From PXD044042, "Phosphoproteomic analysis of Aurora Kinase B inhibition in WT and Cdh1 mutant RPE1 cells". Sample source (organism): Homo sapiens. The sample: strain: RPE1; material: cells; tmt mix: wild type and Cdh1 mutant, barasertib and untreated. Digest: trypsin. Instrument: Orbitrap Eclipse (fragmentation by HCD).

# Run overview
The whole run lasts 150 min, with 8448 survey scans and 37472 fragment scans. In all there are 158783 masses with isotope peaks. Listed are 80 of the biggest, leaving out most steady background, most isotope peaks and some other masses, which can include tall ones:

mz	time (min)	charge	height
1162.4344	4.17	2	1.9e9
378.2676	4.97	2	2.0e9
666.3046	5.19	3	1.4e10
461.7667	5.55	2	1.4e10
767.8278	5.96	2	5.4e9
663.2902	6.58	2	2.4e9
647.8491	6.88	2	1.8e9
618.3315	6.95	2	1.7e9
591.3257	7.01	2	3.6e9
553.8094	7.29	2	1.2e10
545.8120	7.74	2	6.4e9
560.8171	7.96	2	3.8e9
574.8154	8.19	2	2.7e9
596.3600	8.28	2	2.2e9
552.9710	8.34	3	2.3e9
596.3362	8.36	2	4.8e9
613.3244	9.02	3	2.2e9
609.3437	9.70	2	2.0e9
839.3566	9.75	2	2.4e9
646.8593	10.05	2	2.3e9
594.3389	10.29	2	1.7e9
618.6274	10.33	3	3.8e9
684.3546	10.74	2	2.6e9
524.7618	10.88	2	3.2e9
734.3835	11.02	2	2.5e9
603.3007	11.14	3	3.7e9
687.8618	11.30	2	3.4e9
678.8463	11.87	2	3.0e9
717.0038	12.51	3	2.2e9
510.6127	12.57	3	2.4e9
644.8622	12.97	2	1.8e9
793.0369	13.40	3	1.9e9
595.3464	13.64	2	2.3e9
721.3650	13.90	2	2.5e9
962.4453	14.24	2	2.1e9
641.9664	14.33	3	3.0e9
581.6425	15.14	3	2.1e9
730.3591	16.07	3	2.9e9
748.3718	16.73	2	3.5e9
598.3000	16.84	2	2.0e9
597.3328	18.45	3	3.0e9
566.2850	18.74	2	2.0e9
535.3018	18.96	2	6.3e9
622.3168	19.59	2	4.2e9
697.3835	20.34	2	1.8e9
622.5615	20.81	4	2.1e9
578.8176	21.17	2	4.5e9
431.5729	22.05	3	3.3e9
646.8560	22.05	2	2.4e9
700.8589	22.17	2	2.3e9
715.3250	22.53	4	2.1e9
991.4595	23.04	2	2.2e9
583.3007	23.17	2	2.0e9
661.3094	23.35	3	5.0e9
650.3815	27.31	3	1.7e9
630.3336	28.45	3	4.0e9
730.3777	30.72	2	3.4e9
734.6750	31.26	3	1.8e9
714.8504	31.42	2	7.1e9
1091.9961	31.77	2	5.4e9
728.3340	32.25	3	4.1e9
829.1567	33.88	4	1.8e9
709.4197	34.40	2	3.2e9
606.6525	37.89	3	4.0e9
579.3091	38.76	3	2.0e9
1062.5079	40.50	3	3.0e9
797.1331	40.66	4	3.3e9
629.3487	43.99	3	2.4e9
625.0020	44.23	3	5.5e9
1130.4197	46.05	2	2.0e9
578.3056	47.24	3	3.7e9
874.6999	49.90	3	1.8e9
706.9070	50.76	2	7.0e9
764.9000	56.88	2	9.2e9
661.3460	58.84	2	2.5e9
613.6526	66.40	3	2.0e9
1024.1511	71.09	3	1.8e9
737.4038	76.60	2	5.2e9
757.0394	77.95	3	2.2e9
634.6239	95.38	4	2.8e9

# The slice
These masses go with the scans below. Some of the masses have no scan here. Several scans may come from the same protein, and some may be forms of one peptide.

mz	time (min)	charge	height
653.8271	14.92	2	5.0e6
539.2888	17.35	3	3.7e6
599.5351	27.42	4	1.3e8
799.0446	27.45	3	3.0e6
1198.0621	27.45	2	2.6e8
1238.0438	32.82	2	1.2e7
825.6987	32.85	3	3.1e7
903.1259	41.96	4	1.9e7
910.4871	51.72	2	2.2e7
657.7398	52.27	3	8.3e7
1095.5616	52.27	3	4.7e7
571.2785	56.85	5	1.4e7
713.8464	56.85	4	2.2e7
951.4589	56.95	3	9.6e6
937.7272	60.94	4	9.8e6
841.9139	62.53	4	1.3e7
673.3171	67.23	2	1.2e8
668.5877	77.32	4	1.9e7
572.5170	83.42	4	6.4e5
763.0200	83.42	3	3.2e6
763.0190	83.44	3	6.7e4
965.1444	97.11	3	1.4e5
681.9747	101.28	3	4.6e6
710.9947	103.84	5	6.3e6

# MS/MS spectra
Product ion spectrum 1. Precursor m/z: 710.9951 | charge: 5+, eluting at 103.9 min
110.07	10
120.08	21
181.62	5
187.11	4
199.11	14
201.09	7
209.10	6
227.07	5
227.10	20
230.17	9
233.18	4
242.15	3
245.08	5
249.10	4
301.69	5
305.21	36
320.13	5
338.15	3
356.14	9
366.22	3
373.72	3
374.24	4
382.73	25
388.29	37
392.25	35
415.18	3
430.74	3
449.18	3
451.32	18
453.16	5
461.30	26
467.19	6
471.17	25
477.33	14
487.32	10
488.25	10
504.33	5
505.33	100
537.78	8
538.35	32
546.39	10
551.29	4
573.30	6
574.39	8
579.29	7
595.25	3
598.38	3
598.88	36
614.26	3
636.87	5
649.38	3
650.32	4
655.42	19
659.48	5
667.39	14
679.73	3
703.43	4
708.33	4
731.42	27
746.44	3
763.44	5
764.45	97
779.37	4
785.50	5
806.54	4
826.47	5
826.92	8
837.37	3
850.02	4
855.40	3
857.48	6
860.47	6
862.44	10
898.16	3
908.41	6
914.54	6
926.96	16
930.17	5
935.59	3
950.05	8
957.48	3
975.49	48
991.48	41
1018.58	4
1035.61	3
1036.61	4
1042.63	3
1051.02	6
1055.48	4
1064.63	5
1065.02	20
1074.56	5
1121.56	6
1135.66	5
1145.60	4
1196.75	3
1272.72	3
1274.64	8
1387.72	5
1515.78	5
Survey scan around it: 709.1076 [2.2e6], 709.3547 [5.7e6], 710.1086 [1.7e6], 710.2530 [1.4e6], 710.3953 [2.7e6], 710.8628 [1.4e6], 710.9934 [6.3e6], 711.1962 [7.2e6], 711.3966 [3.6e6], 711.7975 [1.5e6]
Assigned peaks: y1 +K[+304.2071] 451.32, y2 +S 538.35, y3 +E 667.39, y4 +P 764.45, y4^2 382.73, y5 +K[+304.2071] 1196.75, y5^2 598.88, y6^2 +I 655.42, y8^2 +FL 785.50, y9^2 +E 850.02, y10^2 +E 914.54, y11^2 +A 950.05, y12^2 +H 1018.58, y16^3 826.47, b1 +[+304.2071]-S 392.25, b2 +L 505.33, b4 +PE 731.42, b5 +E 860.47, b6 +D 975.49, b7 +V 1074.56, b8 +A 1145.60, b9 +E 1274.64, b10 +I 1387.72, b11 +Q 1515.78, b12^2 +H 826.92, b13^2 +A 862.44, b14^2 +E 926.96, b15^2 +E 991.48, b16^2 +F 1065.02, b17^2 +L 1121.56, y3-18 649.38, y4-18 746.44, y4-18^2 373.72, b2-18 487.32, b6-18 957.48, a2 477.33, a3 574.39, a4 703.43, internal-PE-28 199.11, internal-AE 201.09, internal-HA 209.10, internal-ED-18 227.07, internal-PE 227.10, internal-IQ 242.15, internal-ED 245.08, internal-HAE-18 320.13, internal-HAE 338.15, internal-PEE 356.14, internal-EDVA 415.18, internal-HAEE 467.19, internal-PEED 471.17, internal-IK[+304.2071] 546.39, internal-LIK[+304.2071] 659.48, internal-FLIK[+304.2071] 806.54, imm(H) 110.07, imm(F) 120.08, intact tag 305.21
Best match: [+304.2071]-SLPEEDVAEIQHAEEFLIK[+304.2071]PESK[+304.2071] (99%)

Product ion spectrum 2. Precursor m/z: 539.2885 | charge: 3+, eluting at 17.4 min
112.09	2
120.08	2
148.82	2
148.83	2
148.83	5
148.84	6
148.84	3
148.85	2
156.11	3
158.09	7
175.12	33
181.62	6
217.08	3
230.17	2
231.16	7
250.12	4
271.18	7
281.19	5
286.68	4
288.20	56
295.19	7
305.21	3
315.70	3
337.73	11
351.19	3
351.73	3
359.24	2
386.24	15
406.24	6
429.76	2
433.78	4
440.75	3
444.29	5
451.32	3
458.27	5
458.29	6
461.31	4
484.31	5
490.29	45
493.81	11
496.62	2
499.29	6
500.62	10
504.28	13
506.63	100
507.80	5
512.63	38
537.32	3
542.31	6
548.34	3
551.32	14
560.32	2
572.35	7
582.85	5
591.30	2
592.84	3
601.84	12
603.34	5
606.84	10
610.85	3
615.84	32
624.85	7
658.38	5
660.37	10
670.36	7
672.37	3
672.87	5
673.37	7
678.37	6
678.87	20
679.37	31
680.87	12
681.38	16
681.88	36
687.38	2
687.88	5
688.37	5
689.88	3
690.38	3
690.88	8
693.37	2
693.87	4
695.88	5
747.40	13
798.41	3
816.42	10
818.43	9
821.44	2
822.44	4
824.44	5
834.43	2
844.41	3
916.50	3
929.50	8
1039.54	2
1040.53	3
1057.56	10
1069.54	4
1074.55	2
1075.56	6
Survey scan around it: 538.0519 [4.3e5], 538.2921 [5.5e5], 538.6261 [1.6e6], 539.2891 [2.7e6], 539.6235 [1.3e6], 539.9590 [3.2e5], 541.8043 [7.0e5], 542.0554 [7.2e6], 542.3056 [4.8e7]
Assigned peaks: y1 +R 175.12, y2 +I 288.20, y4 +SE 504.28, y5 +V 603.34, y6 +G 660.37, y7 +S 747.40, b1 +[+304.2071]-R 461.31, b1^2 231.16, b2^2 +Q 295.19, b3^2 +L 351.73, y1-17 158.09, y2-17 271.18, y8-98 816.42, y9-98 929.50, y10-98 1057.56, b2-17 572.35, b2-17^2 286.68, b4-98^2 386.24, b5-98^2 429.76, b6-98^2 458.27, b7-98^2 507.80, b8-98^2 551.32, b8-18^2 591.30, b9-98^2 615.84, prec-98^3 506.63, internal-SE 217.08, imm(R-17) 112.09, intact tag 305.21
Best match: [+304.2071]-RQLS[+79.9663]SGVSEIR (99%)

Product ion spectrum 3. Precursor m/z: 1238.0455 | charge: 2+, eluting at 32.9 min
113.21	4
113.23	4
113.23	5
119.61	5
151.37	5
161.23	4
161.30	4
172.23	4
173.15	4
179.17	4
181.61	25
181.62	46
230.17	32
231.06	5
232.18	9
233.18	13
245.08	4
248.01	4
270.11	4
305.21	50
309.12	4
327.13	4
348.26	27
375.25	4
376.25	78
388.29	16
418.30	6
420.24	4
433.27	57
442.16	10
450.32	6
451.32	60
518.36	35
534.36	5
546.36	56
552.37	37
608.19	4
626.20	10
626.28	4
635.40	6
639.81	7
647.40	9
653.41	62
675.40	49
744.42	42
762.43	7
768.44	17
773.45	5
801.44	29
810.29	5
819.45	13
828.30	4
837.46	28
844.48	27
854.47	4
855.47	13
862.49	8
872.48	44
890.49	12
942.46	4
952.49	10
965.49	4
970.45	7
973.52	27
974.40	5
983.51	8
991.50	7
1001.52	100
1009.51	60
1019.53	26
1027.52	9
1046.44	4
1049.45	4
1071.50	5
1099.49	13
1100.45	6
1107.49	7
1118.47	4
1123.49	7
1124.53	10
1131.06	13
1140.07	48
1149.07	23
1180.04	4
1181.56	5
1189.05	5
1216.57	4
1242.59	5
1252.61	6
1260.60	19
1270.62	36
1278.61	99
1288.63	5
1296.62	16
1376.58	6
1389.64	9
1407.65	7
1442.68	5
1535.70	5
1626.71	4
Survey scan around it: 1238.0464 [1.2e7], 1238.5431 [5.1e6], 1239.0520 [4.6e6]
Assigned peaks: y1 +K[+304.2071] 451.32, y2 +T 552.37, y3 +T 653.41, y4 +D 768.44, y7 +GDS[+79.9663] 1107.49, y10 +PGD 1376.58, b1 +[+304.2071]-A 376.25, b2 +G 433.27, b3 +L 546.36, b4 +E 675.40, b7 +S[+79.9663]GA 970.45, b8 +E 1099.49, y2-18 534.36, y3-18 635.40, y5-98 837.46, y6-98 952.49, y7-98 1009.51, y8-98 1124.53, y9-98 1181.56, y10-98 1278.61, y10-98^2 639.81, y11-98 1407.65, y13-98 1535.70, b5-98 744.42, b6-98 801.44, b7-98 872.48, b8-98 1001.52, b11-98 1270.62, b13-98 1442.68, a1 348.26, a3 518.36, a4 647.40, a7 942.46, a8 1071.50, prec-98^2 1189.05, internal-PGD 270.11, internal-PGDG 327.13, internal-PGDGD 442.16, intact tag 305.21
Best match: [+304.2071]-AGLES[+79.9663]GAEPGDGDS[+79.9663]DTTK[+304.2071] (99%)

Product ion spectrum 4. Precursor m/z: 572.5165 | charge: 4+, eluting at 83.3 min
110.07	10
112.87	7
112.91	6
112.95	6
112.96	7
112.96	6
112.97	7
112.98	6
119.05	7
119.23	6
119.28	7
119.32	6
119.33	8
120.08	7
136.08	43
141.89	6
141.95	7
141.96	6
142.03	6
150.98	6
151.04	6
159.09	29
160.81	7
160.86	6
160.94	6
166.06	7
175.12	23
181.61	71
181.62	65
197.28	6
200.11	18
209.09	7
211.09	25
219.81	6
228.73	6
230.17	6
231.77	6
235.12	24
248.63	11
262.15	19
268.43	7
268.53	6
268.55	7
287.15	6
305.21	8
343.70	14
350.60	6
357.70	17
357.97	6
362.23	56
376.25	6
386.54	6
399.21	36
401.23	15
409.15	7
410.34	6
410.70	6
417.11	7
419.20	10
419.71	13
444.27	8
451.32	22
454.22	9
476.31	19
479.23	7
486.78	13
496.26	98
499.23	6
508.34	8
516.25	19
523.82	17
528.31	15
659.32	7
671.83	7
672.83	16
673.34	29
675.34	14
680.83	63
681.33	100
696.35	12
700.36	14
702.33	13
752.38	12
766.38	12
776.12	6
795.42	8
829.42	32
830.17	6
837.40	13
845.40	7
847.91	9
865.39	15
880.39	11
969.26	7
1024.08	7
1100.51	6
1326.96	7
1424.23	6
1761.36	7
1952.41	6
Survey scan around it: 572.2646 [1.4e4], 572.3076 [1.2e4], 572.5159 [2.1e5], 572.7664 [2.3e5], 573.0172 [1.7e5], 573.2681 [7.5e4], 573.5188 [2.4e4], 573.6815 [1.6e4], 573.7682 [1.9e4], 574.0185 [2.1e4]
Assigned peaks: y1 +R 175.12, y2 +S 262.15, y3 +H 399.21, y3^2 200.11, y4 +P 496.26, y4^2 248.63, y5 +Y 659.32, y6 +W 845.40, y10^2 680.83, y10^3 454.22, b1 +[+304.2071]-G 362.23, y4-17 479.23, y10-18^2 671.83, b3-98 528.31, b5-98 829.42, b9-98^2 672.83, internal-PFR 401.23, internal-FRD 419.20, internal-DPFR 516.25, internal-PFRDW 702.33, internal-PFRDWY 865.39, imm(H) 110.07, imm(F) 120.08, imm(Y) 136.08, imm(W) 159.09, intact tag 305.21, y10^2 iso1 681.33
Best match: [+304.2071]-GPS[+79.9663]WDPFRDWYPHSR (99%)

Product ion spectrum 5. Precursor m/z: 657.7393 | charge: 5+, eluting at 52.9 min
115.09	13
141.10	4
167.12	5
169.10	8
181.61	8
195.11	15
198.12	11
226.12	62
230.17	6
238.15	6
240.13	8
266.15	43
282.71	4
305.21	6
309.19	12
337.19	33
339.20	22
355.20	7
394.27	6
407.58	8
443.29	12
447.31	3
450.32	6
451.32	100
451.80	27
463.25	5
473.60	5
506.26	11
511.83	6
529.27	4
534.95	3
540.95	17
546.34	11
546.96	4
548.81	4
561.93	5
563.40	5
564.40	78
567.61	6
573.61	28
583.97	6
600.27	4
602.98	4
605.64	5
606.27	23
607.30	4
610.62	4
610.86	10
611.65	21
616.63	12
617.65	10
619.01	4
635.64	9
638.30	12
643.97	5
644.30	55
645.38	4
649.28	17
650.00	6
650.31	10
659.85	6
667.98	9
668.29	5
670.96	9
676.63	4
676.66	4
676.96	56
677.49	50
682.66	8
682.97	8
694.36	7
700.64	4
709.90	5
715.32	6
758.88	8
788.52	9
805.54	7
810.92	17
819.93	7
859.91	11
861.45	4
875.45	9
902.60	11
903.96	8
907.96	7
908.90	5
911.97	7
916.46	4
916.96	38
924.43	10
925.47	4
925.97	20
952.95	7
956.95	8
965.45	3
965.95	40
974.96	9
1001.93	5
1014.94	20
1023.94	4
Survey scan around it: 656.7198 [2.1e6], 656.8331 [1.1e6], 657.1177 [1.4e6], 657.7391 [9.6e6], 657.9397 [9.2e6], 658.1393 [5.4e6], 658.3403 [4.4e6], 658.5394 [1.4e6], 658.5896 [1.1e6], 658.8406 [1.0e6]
Assigned peaks: y1 +K[+304.2071] 451.32, y2 +I 564.40, y2^2 282.71, y3 +L 677.49, y4 +Q 805.54, y5 +P 902.60, y5^2 451.80, b2^2 +[+304.2071]-K[+304.2071]R 447.31, b3^2 +E 511.83, b5^2 +S[+79.9663]E 659.85, b9^2 908.90, b9^3 606.27, b10^3 +E 649.28, b11^2 +T 1023.94, b11^3 682.97, b12^3 +P 715.32, y4-17 788.52, y5-17^2 443.29, b4-98^2 546.34, b5-98^2 610.86, b6-98^2 694.36, b7-98^2 758.88, b9-98^2 859.91, b10-98^2 924.43, b11-98^2 974.96, b11-18^2 1014.94, internal-PAA 240.13, internal-PPA 266.15, internal-PPAA 337.19, internal-PQL 339.20, intact tag 305.21
Best match: [+304.2071]-K[+304.2071]RES[+79.9663]ES[+79.9663]ESDETPPAAPQLIK[+304.2071] (98%)

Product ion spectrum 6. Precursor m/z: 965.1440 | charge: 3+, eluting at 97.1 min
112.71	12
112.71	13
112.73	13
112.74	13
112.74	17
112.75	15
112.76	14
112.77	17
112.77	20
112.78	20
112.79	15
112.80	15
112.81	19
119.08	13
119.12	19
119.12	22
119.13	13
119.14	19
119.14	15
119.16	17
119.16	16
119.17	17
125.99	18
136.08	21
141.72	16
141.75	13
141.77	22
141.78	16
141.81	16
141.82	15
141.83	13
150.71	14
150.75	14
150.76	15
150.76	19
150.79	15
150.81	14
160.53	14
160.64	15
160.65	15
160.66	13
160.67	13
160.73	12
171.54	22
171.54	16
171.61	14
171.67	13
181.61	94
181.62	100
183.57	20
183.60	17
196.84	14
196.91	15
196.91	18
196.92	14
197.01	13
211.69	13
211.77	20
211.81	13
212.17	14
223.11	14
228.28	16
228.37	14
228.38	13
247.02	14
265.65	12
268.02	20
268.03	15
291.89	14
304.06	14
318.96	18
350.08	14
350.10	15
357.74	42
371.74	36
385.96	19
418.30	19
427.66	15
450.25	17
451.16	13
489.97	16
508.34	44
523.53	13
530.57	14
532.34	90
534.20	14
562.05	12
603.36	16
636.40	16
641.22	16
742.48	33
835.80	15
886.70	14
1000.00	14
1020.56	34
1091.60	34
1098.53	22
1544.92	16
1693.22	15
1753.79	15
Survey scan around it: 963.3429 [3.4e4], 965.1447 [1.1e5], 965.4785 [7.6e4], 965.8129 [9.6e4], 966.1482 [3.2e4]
Assigned peaks: y2 +GK[+304.2071] 508.34, y3 +Q 636.40, b1 +[+304.2071]-I 418.30, b2 +N 532.34, b4 +PI 742.48, b6 +YD 1020.56, b7 +A 1091.60, imm(Y) 136.08
Best match: [+304.2071]-INPIYDALSYSS[+79.9663]PSDSYQGK[+304.2071] (25%); alternatively [+304.2071]-INPIYDALSYSSPSDS[+79.9663]YQGK[+304.2071] (20%); alternatively [+304.2071]-INPIYDALS[+79.9663]YSSPSDSYQGK[+304.2071] (10%); alternatively [+304.2071]-INPIYDALSYSSPS[+79.9663]DSYQGK[+304.2071] (10%)
Localization is not certain.

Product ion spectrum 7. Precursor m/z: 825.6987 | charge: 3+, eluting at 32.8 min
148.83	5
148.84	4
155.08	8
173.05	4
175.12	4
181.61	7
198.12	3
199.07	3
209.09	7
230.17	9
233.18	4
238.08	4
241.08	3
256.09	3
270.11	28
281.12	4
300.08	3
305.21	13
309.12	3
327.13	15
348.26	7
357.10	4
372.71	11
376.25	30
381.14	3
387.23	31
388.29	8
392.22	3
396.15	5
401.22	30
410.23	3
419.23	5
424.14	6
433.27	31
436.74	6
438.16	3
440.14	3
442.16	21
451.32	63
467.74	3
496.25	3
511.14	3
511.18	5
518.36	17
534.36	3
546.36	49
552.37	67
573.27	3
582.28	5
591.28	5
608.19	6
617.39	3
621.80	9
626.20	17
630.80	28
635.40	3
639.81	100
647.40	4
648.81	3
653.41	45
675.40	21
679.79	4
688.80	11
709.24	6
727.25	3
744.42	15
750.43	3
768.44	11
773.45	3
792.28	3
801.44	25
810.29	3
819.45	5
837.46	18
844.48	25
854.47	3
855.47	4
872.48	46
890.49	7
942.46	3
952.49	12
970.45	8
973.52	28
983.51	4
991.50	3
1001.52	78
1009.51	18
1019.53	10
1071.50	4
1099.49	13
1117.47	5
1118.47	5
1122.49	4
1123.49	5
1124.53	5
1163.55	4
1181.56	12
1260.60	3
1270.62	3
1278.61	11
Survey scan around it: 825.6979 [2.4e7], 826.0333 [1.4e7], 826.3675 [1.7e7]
Same neutral mass as scan 3, at another charge and at about the same time. Recurring here: scan 3's b3, b4, b7, b8, y1, y2, y3 and y4.
Assigned peaks: y1 +K[+304.2071] 451.32, y2 +T 552.37, y3 +T 653.41, y4 +D 768.44, y10^2 688.80, b1 +[+304.2071]-A 376.25, b2 +G 433.27, b3 +L 546.36, b4 +E 675.40, b7 +S[+79.9663]GA 970.45, b8 +E 1099.49, y2-18 534.36, y3-18 635.40, y4-18 750.43, y5-98 837.46, y5-98^2 419.23, y6-98 952.49, y7-98 1009.51, y8-98 1124.53, y9-98 1181.56, y9-98^2 591.28, y10-98 1278.61, y10-98^2 639.81, y10-18^2 679.79, b5-98 744.42, b6-98 801.44, b7-98 872.48, b8-98 1001.52, b11-98 1270.62, a1 348.26, a3 518.36, a4 647.40, a7 942.46, a8 1071.50, internal-PG 155.08, internal-GD 173.05, internal-PGD 270.11, internal-PGDG 327.13, internal-PGDGD 442.16, intact tag 305.21
Best match: [+304.2071]-AGLES[+79.9663]GAEPGDGDS[+79.9663]DTTK[+304.2071] (99%)

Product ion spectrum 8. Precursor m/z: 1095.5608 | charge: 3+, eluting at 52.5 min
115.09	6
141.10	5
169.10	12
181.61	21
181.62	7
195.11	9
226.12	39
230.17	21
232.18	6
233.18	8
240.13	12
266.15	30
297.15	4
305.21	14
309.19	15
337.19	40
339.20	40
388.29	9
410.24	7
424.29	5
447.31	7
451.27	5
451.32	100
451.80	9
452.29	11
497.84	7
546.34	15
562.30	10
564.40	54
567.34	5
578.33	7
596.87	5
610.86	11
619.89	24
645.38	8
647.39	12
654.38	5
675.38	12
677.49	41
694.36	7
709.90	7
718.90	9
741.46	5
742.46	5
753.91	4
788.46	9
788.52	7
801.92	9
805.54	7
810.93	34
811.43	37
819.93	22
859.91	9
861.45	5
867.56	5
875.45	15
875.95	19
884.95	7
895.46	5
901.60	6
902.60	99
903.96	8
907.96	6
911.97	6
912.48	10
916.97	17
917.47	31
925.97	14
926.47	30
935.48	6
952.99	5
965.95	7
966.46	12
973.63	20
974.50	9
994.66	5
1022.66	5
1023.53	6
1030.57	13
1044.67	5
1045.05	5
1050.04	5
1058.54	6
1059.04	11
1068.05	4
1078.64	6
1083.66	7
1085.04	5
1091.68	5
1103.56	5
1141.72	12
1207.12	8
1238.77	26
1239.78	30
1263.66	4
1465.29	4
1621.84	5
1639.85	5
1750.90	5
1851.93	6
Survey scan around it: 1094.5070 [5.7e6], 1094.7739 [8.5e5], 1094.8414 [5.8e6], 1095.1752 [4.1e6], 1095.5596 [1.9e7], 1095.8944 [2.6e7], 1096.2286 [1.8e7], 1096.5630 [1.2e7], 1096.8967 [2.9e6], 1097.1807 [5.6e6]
The same neutral mass as scan 5, at another charge and at about the same time. A modification may sit on another residue here, which would move the fragments between the two sites. The peaks in common include that scan's b2^2, y1, y2, y3, y4, y5 and y5^2.
Assigned peaks: y1 +K[+304.2071] 451.32, y2 +I 564.40, y3 +L 677.49, y4 +Q 805.54, y5 +P 902.60, y5^2 451.80, y6 +A 973.63, y7 +A 1044.67, y8 +P 1141.72, y9 +P 1238.77, y9^2 619.89, y13 1750.90, y13^2 875.95, b2^2 +[+304.2071]-K[+304.2071]R 447.31, b3 +E 1022.66, y4-17 788.52, b4-98 1091.68, b4-98^2 546.34, b5-98^2 610.86, b6-98^2 654.38, b6-18^2 694.36, b7-98^2 718.90, b9-98^2 819.93, b9-18^2 859.91, a3 994.66, internal-PAA 240.13, internal-PPA 266.15, internal-APQ 297.15, internal-PPAA 337.19, internal-PQL 339.20, internal-APQL 410.24, internal-PQLI 452.29, internal-PPAAPQ 562.30, internal-PAAPQL 578.33, intact tag 305.21, y9 iso1 1239.78
Best match: [+304.2071]-K[+304.2071]RES[+79.9663]ESESDET[+79.9663]PPAAPQLIK[+304.2071] (75%); alternatively [+304.2071]-K[+304.2071]RES[+79.9663]ESES[+79.9663]DETPPAAPQLIK[+304.2071] (20%)
Localization is not certain.

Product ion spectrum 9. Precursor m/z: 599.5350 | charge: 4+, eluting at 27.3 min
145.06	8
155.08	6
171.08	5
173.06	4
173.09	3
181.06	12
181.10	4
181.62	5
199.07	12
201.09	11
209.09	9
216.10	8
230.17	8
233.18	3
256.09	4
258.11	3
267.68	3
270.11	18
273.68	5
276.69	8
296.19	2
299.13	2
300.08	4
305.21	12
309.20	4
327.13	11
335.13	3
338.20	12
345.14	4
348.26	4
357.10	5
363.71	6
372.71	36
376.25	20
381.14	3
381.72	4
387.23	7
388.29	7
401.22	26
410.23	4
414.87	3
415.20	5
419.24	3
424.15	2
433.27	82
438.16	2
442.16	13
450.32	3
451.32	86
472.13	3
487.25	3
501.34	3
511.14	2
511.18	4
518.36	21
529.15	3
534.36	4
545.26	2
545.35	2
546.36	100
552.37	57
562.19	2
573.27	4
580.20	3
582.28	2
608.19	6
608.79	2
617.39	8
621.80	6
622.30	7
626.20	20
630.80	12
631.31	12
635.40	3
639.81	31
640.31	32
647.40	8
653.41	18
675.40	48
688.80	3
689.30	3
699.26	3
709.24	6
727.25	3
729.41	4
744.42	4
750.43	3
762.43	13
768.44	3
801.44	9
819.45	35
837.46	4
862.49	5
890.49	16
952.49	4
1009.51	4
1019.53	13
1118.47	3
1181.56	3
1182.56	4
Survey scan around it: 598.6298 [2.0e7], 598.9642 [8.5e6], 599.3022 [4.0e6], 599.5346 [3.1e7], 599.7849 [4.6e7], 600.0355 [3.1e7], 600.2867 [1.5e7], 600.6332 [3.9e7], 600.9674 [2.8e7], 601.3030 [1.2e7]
Relative to scan 7, this peptide measures about 79.96 Da lighter. Shared peaks include scan 7's b2, b3, b4, y1, y2, y3, y4 and y10^2. Moved by the same mass: that scan's b7 to 890.49, b8 to 1019.53.
Assigned peaks: y1 +K[+304.2071] 451.32, y2 +T 552.37, y2^2 276.69, y3 +T 653.41, y4 +D 768.44, y10^2 688.80, b1 +[+304.2071]-A 376.25, b2 +G 433.27, b3 +L 546.36, b4 +E 675.40, b5 +S 762.43, b6 +G 819.45, b7 +A 890.49, b8 +E 1019.53, y2-18 534.36, y2-18^2 267.68, y3-18 635.40, y4-18 750.43, y5-98 837.46, y5-98^2 419.24, y6-98 952.49, y7-98 1009.51, y9-98 1181.56, y10-98^2 639.81, b5-18 744.42, b6-18 801.44, a1 348.26, a3 518.36, a4 647.40, a7 862.49, internal-SG 145.06, internal-PG 155.08, internal-GD 173.06, internal-AE-28 173.09, internal-AE 201.09, internal-SGA 216.10, internal-GAE 258.11, internal-PGD 270.11, internal-PGDG 327.13, internal-ESGA 345.14, internal-PGDGD 442.16, intact tag 305.21, y10-98^2 iso1 640.31, y10^2 iso1 689.30, y9-98 iso1 1182.56
Best match: [+304.2071]-AGLESGAEPGDGDS[+79.9663]DTTK[+304.2071] (99%)

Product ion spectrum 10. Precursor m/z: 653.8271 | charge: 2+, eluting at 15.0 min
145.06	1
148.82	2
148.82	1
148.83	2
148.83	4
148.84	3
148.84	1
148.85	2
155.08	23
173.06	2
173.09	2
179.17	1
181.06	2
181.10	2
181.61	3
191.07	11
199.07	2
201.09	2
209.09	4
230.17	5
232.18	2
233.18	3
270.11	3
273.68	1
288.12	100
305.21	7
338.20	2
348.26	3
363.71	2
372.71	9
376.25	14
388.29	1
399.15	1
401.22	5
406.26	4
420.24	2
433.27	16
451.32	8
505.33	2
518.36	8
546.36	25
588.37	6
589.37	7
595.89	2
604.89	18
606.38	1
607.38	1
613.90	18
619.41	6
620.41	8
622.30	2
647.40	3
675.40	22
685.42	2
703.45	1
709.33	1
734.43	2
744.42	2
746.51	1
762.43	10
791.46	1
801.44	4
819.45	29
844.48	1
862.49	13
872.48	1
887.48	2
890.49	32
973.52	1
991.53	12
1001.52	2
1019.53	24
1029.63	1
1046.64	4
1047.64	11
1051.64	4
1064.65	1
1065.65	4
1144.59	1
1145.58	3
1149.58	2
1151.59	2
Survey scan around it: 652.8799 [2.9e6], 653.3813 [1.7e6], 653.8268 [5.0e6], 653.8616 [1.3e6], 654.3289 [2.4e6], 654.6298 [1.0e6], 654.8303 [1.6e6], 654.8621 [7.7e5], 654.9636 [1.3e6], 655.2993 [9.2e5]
Relative to scan 9, the neutral mass is about 1088.47 Da lighter. Recurring here: that scan's b1, b2, b3, b4, b5, b6, b7 and b8.
Assigned peaks: y2 +GD 191.07, y3 +P 288.12, b1 +[+304.2071]-A 376.25, b2 +G 433.27, b3 +L 546.36, b4 +E 675.40, b5 +S 762.43, b6 +G 819.45, b7 +A 890.49, b8 +E 1019.53, y2-18 173.06, y3-18 270.11, y4-18 399.15, b5-18 744.42, b6-18 801.44, b7-18 872.48, b8-18 1001.52, a1 348.26, a3 518.36, a4 647.40, a5 734.43, a6 791.46, a7 862.49, a8 991.53, internal-SG 145.06, internal-PG 155.08, internal-AE-28 173.09, internal-AE 201.09, intact tag 305.21
Best match: [+304.2071]-AGLESGAEPGD (99%)

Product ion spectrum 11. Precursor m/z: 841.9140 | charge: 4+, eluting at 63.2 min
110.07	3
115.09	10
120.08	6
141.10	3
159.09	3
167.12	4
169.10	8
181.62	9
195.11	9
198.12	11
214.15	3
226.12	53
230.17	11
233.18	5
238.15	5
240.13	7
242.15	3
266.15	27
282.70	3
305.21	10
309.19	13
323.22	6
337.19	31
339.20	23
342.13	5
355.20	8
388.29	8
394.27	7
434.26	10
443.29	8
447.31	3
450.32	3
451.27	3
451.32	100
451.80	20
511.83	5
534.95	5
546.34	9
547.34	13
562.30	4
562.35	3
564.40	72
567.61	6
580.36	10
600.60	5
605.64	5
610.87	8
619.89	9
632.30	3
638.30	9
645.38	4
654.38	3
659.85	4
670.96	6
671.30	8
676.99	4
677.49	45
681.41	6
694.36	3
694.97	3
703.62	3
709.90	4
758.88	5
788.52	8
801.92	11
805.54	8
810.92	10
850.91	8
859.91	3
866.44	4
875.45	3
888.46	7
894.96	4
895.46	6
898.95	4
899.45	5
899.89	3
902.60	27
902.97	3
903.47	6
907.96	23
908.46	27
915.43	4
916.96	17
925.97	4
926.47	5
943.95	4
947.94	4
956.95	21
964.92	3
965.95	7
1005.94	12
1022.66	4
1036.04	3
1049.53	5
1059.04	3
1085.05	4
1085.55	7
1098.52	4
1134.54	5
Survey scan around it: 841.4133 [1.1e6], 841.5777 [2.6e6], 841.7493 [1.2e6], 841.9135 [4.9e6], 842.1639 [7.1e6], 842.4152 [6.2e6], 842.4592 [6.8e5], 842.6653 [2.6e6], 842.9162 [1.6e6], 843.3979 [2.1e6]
Relative to scan 5, the neutral mass is about 79.97 Da heavier. The peaks in common include scan 5's b5^2, y1, y2, y2^2, y3, y4, y5 and y5^2.
Assigned peaks: y1 +K[+304.2071] 451.32, y2 +I 564.40, y2^2 282.70, y3 +L 677.49, y4 +Q 805.54, y5 +P 902.60, y5^2 451.80, y9^2 619.89, b2^2 +[+304.2071]-K[+304.2071]R 447.31, b3 +E 1022.66, b3^2 511.83, b5^2 +S[+79.9663]E 659.85, y4-17 788.52, y5-17^2 443.29, b4-98^2 546.34, b5-98^2 610.87, b6-98^2 694.36, b7-98^2 758.88, b9-98^2 859.91, b9-18^2 899.89, b10-17^2 964.92, internal-PAA 240.13, internal-PPA 266.15, internal-PPAA 337.19, internal-PQL 339.20, internal-PPAAPQ 562.30, intact tag 305.21
Best match: [+304.2071]-K[+304.2071]RES[+79.9663]ES[+79.9663]ESDET[+79.9663]PPAAPQLIK[+304.2071] (65%); alternatively [+304.2071]-K[+304.2071]RES[+79.9663]ES[+79.9663]ES[+79.9663]DETPPAAPQLIK[+304.2071] (25%); alternatively [+304.2071]-K[+304.2071]RES[+79.9663]ESES[+79.9663]DET[+79.9663]PPAAPQLIK[+304.2071] (5%)
Localization is not certain.

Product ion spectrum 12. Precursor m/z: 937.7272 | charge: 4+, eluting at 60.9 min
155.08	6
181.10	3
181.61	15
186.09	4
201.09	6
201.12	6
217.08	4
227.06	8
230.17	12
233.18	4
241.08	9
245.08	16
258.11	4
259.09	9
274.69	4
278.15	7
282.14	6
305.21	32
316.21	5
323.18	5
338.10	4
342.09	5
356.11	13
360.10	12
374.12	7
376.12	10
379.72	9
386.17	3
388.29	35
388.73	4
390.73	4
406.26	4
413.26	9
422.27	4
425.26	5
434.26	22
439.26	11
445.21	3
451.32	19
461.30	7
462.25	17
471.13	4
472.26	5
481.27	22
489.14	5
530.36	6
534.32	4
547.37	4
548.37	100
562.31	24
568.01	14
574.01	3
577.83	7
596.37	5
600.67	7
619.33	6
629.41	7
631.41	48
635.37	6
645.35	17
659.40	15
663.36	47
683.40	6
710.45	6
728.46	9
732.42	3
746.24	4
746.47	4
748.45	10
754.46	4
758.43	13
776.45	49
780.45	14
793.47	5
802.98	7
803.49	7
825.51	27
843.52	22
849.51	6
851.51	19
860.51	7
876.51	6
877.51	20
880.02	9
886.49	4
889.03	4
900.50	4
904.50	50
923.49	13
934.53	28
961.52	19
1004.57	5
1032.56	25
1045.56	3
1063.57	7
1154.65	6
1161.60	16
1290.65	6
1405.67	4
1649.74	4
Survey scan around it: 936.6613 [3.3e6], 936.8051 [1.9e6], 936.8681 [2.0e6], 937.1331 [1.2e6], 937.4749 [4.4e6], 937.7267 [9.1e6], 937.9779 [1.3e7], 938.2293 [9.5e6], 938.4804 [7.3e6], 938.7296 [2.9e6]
Assigned peaks: y1 +K[+304.2071] 451.32, y2 +P 548.37, y2^2 274.69, y5 +PPT[+79.9663] 923.49, y5^2 462.25, y10^2 900.50, y10^3 600.67, b1 +[+304.2071]-E 434.26, b2 +Q 562.31, b3 +T 663.36, b4 +L 776.45, b5 +Q 904.50, b6 +G 961.52, b7 +A 1032.56, b8 +E 1161.60, b9 +E 1290.65, b10 +D 1405.67, b12 +ED 1649.74, y2-18 530.36, y3-98 631.41, y3-98^2 316.21, y4-98 728.46, y5-98 825.51, y5-98^2 413.26, y6-98^2 629.41, y8-98^2 754.46, y9-98^2 802.98, y10-98^2 851.51, y11-98^2 880.02, b3-18 645.35, b4-18 758.43, b5-18 886.49, a1 406.26, a2 534.32, a3 635.37, a4 748.45, a5 876.51, a7 1004.57, internal-GP 155.08, internal-QG 186.09, internal-AE 201.09, internal-ED-28 217.08, internal-ED-18 227.06, internal-EE-18 241.08, internal-ED 245.08, internal-GAE 258.11, internal-EE 259.09, internal-PPS 282.14, internal-DED-18 342.09, internal-EED-18 356.11, internal-DED 360.10, internal-EED 374.12, internal-PPT[+79.9663] 376.12, internal-QGAE 386.17, internal-PPSY 445.21, internal-EDED 489.14, internal-YK[+304.2071] 596.37, internal-SYK[+304.2071] 683.40, internal-PSYK[+304.2071] 780.45, internal-PPSYK[+304.2071] 877.51, intact tag 305.21, y9-98^2 iso1 803.49
Best match: [+304.2071]-EQTLQGAEEDEDLEGPPSYK[+304.2071]PPT[+79.9663]PK[+304.2071] (99%)

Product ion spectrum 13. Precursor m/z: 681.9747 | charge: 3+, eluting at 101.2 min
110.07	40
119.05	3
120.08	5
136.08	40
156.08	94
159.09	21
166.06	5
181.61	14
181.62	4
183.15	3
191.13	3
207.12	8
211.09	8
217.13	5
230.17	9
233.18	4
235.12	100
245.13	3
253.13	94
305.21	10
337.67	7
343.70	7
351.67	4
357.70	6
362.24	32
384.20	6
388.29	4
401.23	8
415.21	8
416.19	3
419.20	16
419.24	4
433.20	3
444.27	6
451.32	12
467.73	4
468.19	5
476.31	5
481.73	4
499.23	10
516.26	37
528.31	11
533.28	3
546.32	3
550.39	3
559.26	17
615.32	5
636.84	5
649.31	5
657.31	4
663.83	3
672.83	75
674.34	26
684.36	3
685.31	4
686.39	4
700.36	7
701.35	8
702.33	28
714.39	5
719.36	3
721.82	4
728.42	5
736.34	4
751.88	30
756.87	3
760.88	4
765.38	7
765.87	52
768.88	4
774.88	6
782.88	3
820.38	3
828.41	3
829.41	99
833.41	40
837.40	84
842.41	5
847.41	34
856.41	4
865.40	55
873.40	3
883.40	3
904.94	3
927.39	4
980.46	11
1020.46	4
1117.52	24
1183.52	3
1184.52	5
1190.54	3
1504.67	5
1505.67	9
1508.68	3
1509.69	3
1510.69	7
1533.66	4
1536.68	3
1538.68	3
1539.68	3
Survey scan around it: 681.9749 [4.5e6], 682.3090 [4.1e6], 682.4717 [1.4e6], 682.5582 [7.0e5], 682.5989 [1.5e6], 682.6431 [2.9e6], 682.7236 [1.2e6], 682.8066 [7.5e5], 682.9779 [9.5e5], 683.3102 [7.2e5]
Relative to scan 4, this peptide measures about 243.13 Da lighter. The peaks in common include that scan's b1. Shifted by that mass, divided by the ion's charge: that scan's y3 to 156.08 (y1 here), y4 to 253.13 (y2 here), y5 to 416.19 (y3 here), y10^2 to 559.26 (y8^2 here).
Assigned peaks: y1 +H 156.08, y2 +P 253.13, y3 +Y 416.19, y6 +RDW 873.40, y7 +F 1020.46, y8 +P 1117.52, y8^2 559.26, b1 +[+304.2071]-G 362.24, b5 927.39, b9^2 721.82, y2-18 235.12, b3-98 528.31, b4-98 714.39, b5-98 829.41, b8-98^2 615.32, b9-98^2 672.83, b10-98^2 765.87, b11-98^2 847.41, prec-98^3 649.31, internal-PF-28 217.13, internal-PF 245.13, internal-PFR 401.23, internal-FRD 419.20, internal-DPFR 516.26, internal-PFRDW 702.33, internal-PFRDWY 865.40, imm(H) 110.07, imm(F) 120.08, imm(Y) 136.08, imm(W) 159.09, intact tag 305.21
Best match: [+304.2071]-GPS[+79.9663]WDPFRDWYPH (99%)

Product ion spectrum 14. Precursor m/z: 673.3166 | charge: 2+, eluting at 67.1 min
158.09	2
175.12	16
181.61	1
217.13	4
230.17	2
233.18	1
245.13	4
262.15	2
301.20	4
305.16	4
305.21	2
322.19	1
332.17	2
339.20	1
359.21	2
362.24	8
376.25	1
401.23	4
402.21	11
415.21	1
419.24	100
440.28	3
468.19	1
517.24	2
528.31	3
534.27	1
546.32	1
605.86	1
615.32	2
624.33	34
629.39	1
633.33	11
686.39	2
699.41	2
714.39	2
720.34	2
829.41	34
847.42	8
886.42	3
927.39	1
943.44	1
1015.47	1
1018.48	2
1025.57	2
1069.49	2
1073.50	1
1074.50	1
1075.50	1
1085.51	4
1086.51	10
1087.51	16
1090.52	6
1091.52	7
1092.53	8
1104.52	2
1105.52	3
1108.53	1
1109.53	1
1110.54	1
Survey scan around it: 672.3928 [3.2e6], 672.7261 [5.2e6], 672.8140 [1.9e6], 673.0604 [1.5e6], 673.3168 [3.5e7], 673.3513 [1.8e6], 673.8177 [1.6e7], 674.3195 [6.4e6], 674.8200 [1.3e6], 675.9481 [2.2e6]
Relative to scan 13, the neutral mass is about 698.28 Da lighter. Shared peaks include scan 13's b1 and b5. Shifted by that mass: scan 13's y6 to 175.12 (y1 here), y7 to 322.19 (y2 here), y8 to 419.24 (y3 here).
Assigned peaks: y1 +R 175.12, y2 +F 322.19, y3 +P 419.24, y4 +D 534.27, y5 +W 720.34, b1 +[+304.2071]-G 362.24, b5 927.39, y1-17 158.09, y2-17 305.16, y3-18 401.23, y3-17 402.21, y4-17 517.24, y7-98 886.42, b3-98 528.31, b4-98 714.39, b5-98 829.41, prec-98^2 624.33, internal-PF-28 217.13, internal-PF 245.13, intact tag 305.21
Best match: [+304.2071]-GPS[+79.9663]WDPFR (99%)

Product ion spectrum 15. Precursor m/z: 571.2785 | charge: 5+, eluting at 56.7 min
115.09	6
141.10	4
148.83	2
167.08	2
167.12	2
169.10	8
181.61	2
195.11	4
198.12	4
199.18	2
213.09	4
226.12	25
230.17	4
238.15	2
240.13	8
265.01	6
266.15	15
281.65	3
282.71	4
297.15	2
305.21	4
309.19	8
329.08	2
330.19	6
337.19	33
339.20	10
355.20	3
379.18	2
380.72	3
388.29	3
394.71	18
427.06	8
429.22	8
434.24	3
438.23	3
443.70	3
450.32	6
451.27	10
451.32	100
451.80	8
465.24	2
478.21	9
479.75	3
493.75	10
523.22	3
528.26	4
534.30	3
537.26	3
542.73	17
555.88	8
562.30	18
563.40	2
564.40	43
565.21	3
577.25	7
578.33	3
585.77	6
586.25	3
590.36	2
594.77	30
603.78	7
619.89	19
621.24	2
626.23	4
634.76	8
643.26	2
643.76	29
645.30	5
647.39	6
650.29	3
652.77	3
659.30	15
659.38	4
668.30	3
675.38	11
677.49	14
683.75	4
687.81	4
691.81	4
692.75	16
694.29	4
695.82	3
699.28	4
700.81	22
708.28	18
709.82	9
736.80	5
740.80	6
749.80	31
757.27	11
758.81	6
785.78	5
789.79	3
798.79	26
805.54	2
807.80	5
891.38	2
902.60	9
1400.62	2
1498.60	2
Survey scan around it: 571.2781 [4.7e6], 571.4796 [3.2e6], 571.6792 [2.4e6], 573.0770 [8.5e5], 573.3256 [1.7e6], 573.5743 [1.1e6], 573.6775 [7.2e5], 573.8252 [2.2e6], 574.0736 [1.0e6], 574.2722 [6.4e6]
Against scan 5, this peptide measures about 432.30 Da lighter. Recurring here: that scan's y1, y2, y2^2, y3, y4, y5 and y5^2. Moved by the same mass, divided by the ion's charge: scan 5's b5^2 to 443.70 (b4^2 here), b9^2 to 692.75 (b8^2 here), b11^2 to 807.80 (b10^2 here).
Assigned peaks: y1 +K[+304.2071] 451.32, y2 +I 564.40, y2^2 282.71, y3 +L 677.49, y4 +Q 805.54, y5 +P 902.60, y5^2 451.80, y9^2 619.89, b2 +[+304.2071]-RE 590.36, b3^2 +S[+79.9663] 379.18, b4^2 +E 443.70, b8^2 692.75, b9^2 +E 757.27, b10^2 +T 807.80, b3-98 659.38, b3-98^2 330.19, b4-98^2 394.71, b5-98^2 478.21, b6-98^2 542.73, b7-98^2 586.25, b7-18^2 626.23, b8-98^2 643.76, b8-18^2 683.75, b9-98^2 708.28, b10-98^2 758.81, b10-18^2 798.79, b13-98^2 891.38, internal-PA-28 141.10, internal-PP-28 167.12, internal-PA 169.10, internal-PP 195.11, internal-PQ-28 198.12, internal-PQ 226.12, internal-PAA 240.13, internal-PPA 266.15, internal-APQ 297.15, internal-PPAA 337.19, internal-PQL 339.20, internal-PPAAP 434.24, internal-PAAPQ 465.24, internal-PPAAPQ 562.30, internal-PAAPQL 578.33, intact tag 305.21
Best match: [+304.2071]-RES[+79.9663]ES[+79.9663]ESDETPPAAPQLIK[+304.2071] (95%)

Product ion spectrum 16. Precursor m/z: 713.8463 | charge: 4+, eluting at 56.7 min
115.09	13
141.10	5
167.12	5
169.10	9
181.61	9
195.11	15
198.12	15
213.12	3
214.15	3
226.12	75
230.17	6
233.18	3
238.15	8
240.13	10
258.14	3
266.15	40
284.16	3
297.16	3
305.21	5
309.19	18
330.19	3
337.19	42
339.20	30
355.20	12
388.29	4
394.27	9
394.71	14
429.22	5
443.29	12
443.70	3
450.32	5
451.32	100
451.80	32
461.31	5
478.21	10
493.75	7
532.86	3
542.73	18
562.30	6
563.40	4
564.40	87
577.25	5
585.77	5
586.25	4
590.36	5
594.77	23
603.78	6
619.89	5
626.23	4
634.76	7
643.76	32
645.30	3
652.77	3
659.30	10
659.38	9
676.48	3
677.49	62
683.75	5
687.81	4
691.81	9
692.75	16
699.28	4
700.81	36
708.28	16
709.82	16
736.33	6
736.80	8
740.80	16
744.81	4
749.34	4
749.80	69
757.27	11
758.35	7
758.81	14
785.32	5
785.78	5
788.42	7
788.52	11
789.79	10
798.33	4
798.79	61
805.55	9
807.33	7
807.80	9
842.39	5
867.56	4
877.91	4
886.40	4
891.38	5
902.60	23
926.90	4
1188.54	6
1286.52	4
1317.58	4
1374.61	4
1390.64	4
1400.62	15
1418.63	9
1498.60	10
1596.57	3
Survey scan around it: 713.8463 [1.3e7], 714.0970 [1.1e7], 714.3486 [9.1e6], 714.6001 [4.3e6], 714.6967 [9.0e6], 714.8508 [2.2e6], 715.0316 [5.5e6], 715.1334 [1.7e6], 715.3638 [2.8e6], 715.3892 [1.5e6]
Same neutral mass as scan 15, at another charge and at about the same time. The peaks in common include scan 15's b10^2, y1, y2, y3, y4, y5, y5^2 and y9^2.
Assigned peaks: y1 +K[+304.2071] 451.32, y2 +I 564.40, y3 +L 677.49, y4 +Q 805.55, y5 +P 902.60, y5^2 451.80, y9^2 619.89, b1 +[+304.2071]-R 461.31, b2 +E 590.36, b4 +S[+79.9663]E 886.40, b4^2 443.70, b8^2 692.75, b9^2 +E 757.27, b10^2 +T 807.80, y4-17 788.52, y5-17^2 443.29, b3-98 659.38, b3-98^2 330.19, b4-98 788.42, b4-98^2 394.71, b5-98^2 478.21, b6-98^2 542.73, b7-98^2 586.25, b7-18^2 626.23, b8-98 1286.52, b8-98^2 643.76, b8-18^2 683.75, b9-98^2 708.28, b10-18 1596.57, b10-98^2 758.81, b10-18^2 798.79, b11-98^2 807.33, b13-98^2 891.38, b14-98^2 926.90, internal-PA-28 141.10, internal-PP-28 167.12, internal-PA 169.10, internal-PP 195.11, internal-PQ-28 198.12, internal-PQ 226.12, internal-PAA 240.13, internal-PPA 266.15, internal-APQ 297.16, internal-PPAA 337.19, internal-PQL 339.20, internal-PPAAPQ 562.30, intact tag 305.21
Best match: [+304.2071]-RES[+79.9663]ES[+79.9663]ESDETPPAAPQLIK[+304.2071] (99%)

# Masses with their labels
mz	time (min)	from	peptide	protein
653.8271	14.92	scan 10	[+304.2071]-AGLESGAEPGD	DKC1
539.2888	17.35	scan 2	[+304.2071]-RQLS[+79.9663]SGVSEIR	HSPB1
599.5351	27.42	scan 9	[+304.2071]-AGLESGAEPGDGDS[+79.9663]DTTK[+304.2071]	DKC1
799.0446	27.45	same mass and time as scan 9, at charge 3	[+304.2071]-AGLESGAEPGDGDS[+79.9663]DTTK[+304.2071]	DKC1
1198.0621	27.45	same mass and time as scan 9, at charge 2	[+304.2071]-AGLESGAEPGDGDS[+79.9663]DTTK[+304.2071]	DKC1
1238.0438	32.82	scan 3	[+304.2071]-AGLES[+79.9663]GAEPGDGDS[+79.9663]DTTK[+304.2071]	DKC1
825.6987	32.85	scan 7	[+304.2071]-AGLES[+79.9663]GAEPGDGDS[+79.9663]DTTK[+304.2071]	DKC1
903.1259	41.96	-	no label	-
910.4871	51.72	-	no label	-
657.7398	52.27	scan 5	[+304.2071]-K[+304.2071]RES[+79.9663]ES[+79.9663]ESDETPPAAPQLIK[+304.2071]	DKC1
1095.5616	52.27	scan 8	[+304.2071]-K[+304.2071]RES[+79.9663]ESESDET[+79.9663]PPAAPQLIK[+304.2071] (site uncertain)	DKC1
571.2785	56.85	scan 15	[+304.2071]-RES[+79.9663]ES[+79.9663]ESDETPPAAPQLIK[+304.2071]	DKC1
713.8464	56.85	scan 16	[+304.2071]-RES[+79.9663]ES[+79.9663]ESDETPPAAPQLIK[+304.2071]	DKC1
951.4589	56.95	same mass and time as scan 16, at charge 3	[+304.2071]-RES[+79.9663]ES[+79.9663]ESDETPPAAPQLIK[+304.2071]	DKC1
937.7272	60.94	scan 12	[+304.2071]-EQTLQGAEEDEDLEGPPSYK[+304.2071]PPT[+79.9663]PK[+304.2071]	NECTIN2
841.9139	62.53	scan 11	[+304.2071]-K[+304.2071]RES[+79.9663]ES[+79.9663]ESDET[+79.9663]PPAAPQLIK[+304.2071] (site uncertain)	DKC1
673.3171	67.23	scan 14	[+304.2071]-GPS[+79.9663]WDPFR	HSPB1
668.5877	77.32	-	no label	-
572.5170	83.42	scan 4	[+304.2071]-GPS[+79.9663]WDPFRDWYPHSR	HSPB1
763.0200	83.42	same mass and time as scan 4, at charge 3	[+304.2071]-GPS[+79.9663]WDPFRDWYPHSR	HSPB1
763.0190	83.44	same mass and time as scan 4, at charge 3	[+304.2071]-GPS[+79.9663]WDPFRDWYPHSR	HSPB1
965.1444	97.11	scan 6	[+304.2071]-INPIYDALSYSS[+79.9663]PSDSYQGK[+304.2071] (only a guess)	NECTIN2, if the peptide is right
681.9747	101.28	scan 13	[+304.2071]-GPS[+79.9663]WDPFRDWYPH	HSPB1
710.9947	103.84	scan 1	[+304.2071]-SLPEEDVAEIQHAEEFLIK[+304.2071]PESK[+304.2071]	DKC1

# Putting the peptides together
- Scans 1, 3, 5, 7, 8, 9, 10, 11, 15 and 16: 5 peptides of H/ACA ribonucleoprotein complex subunit DKC1 (DKC1, O60832). These scans cover residues 21-43, 448-467 and 481-498 of its 514 residues.
- Scans 2, 4, 13 and 14: 4 peptides of Heat shock protein beta-1 (HSPB1, P04792). These scans cover residues 13-27 and 79-89 of its 205 residues.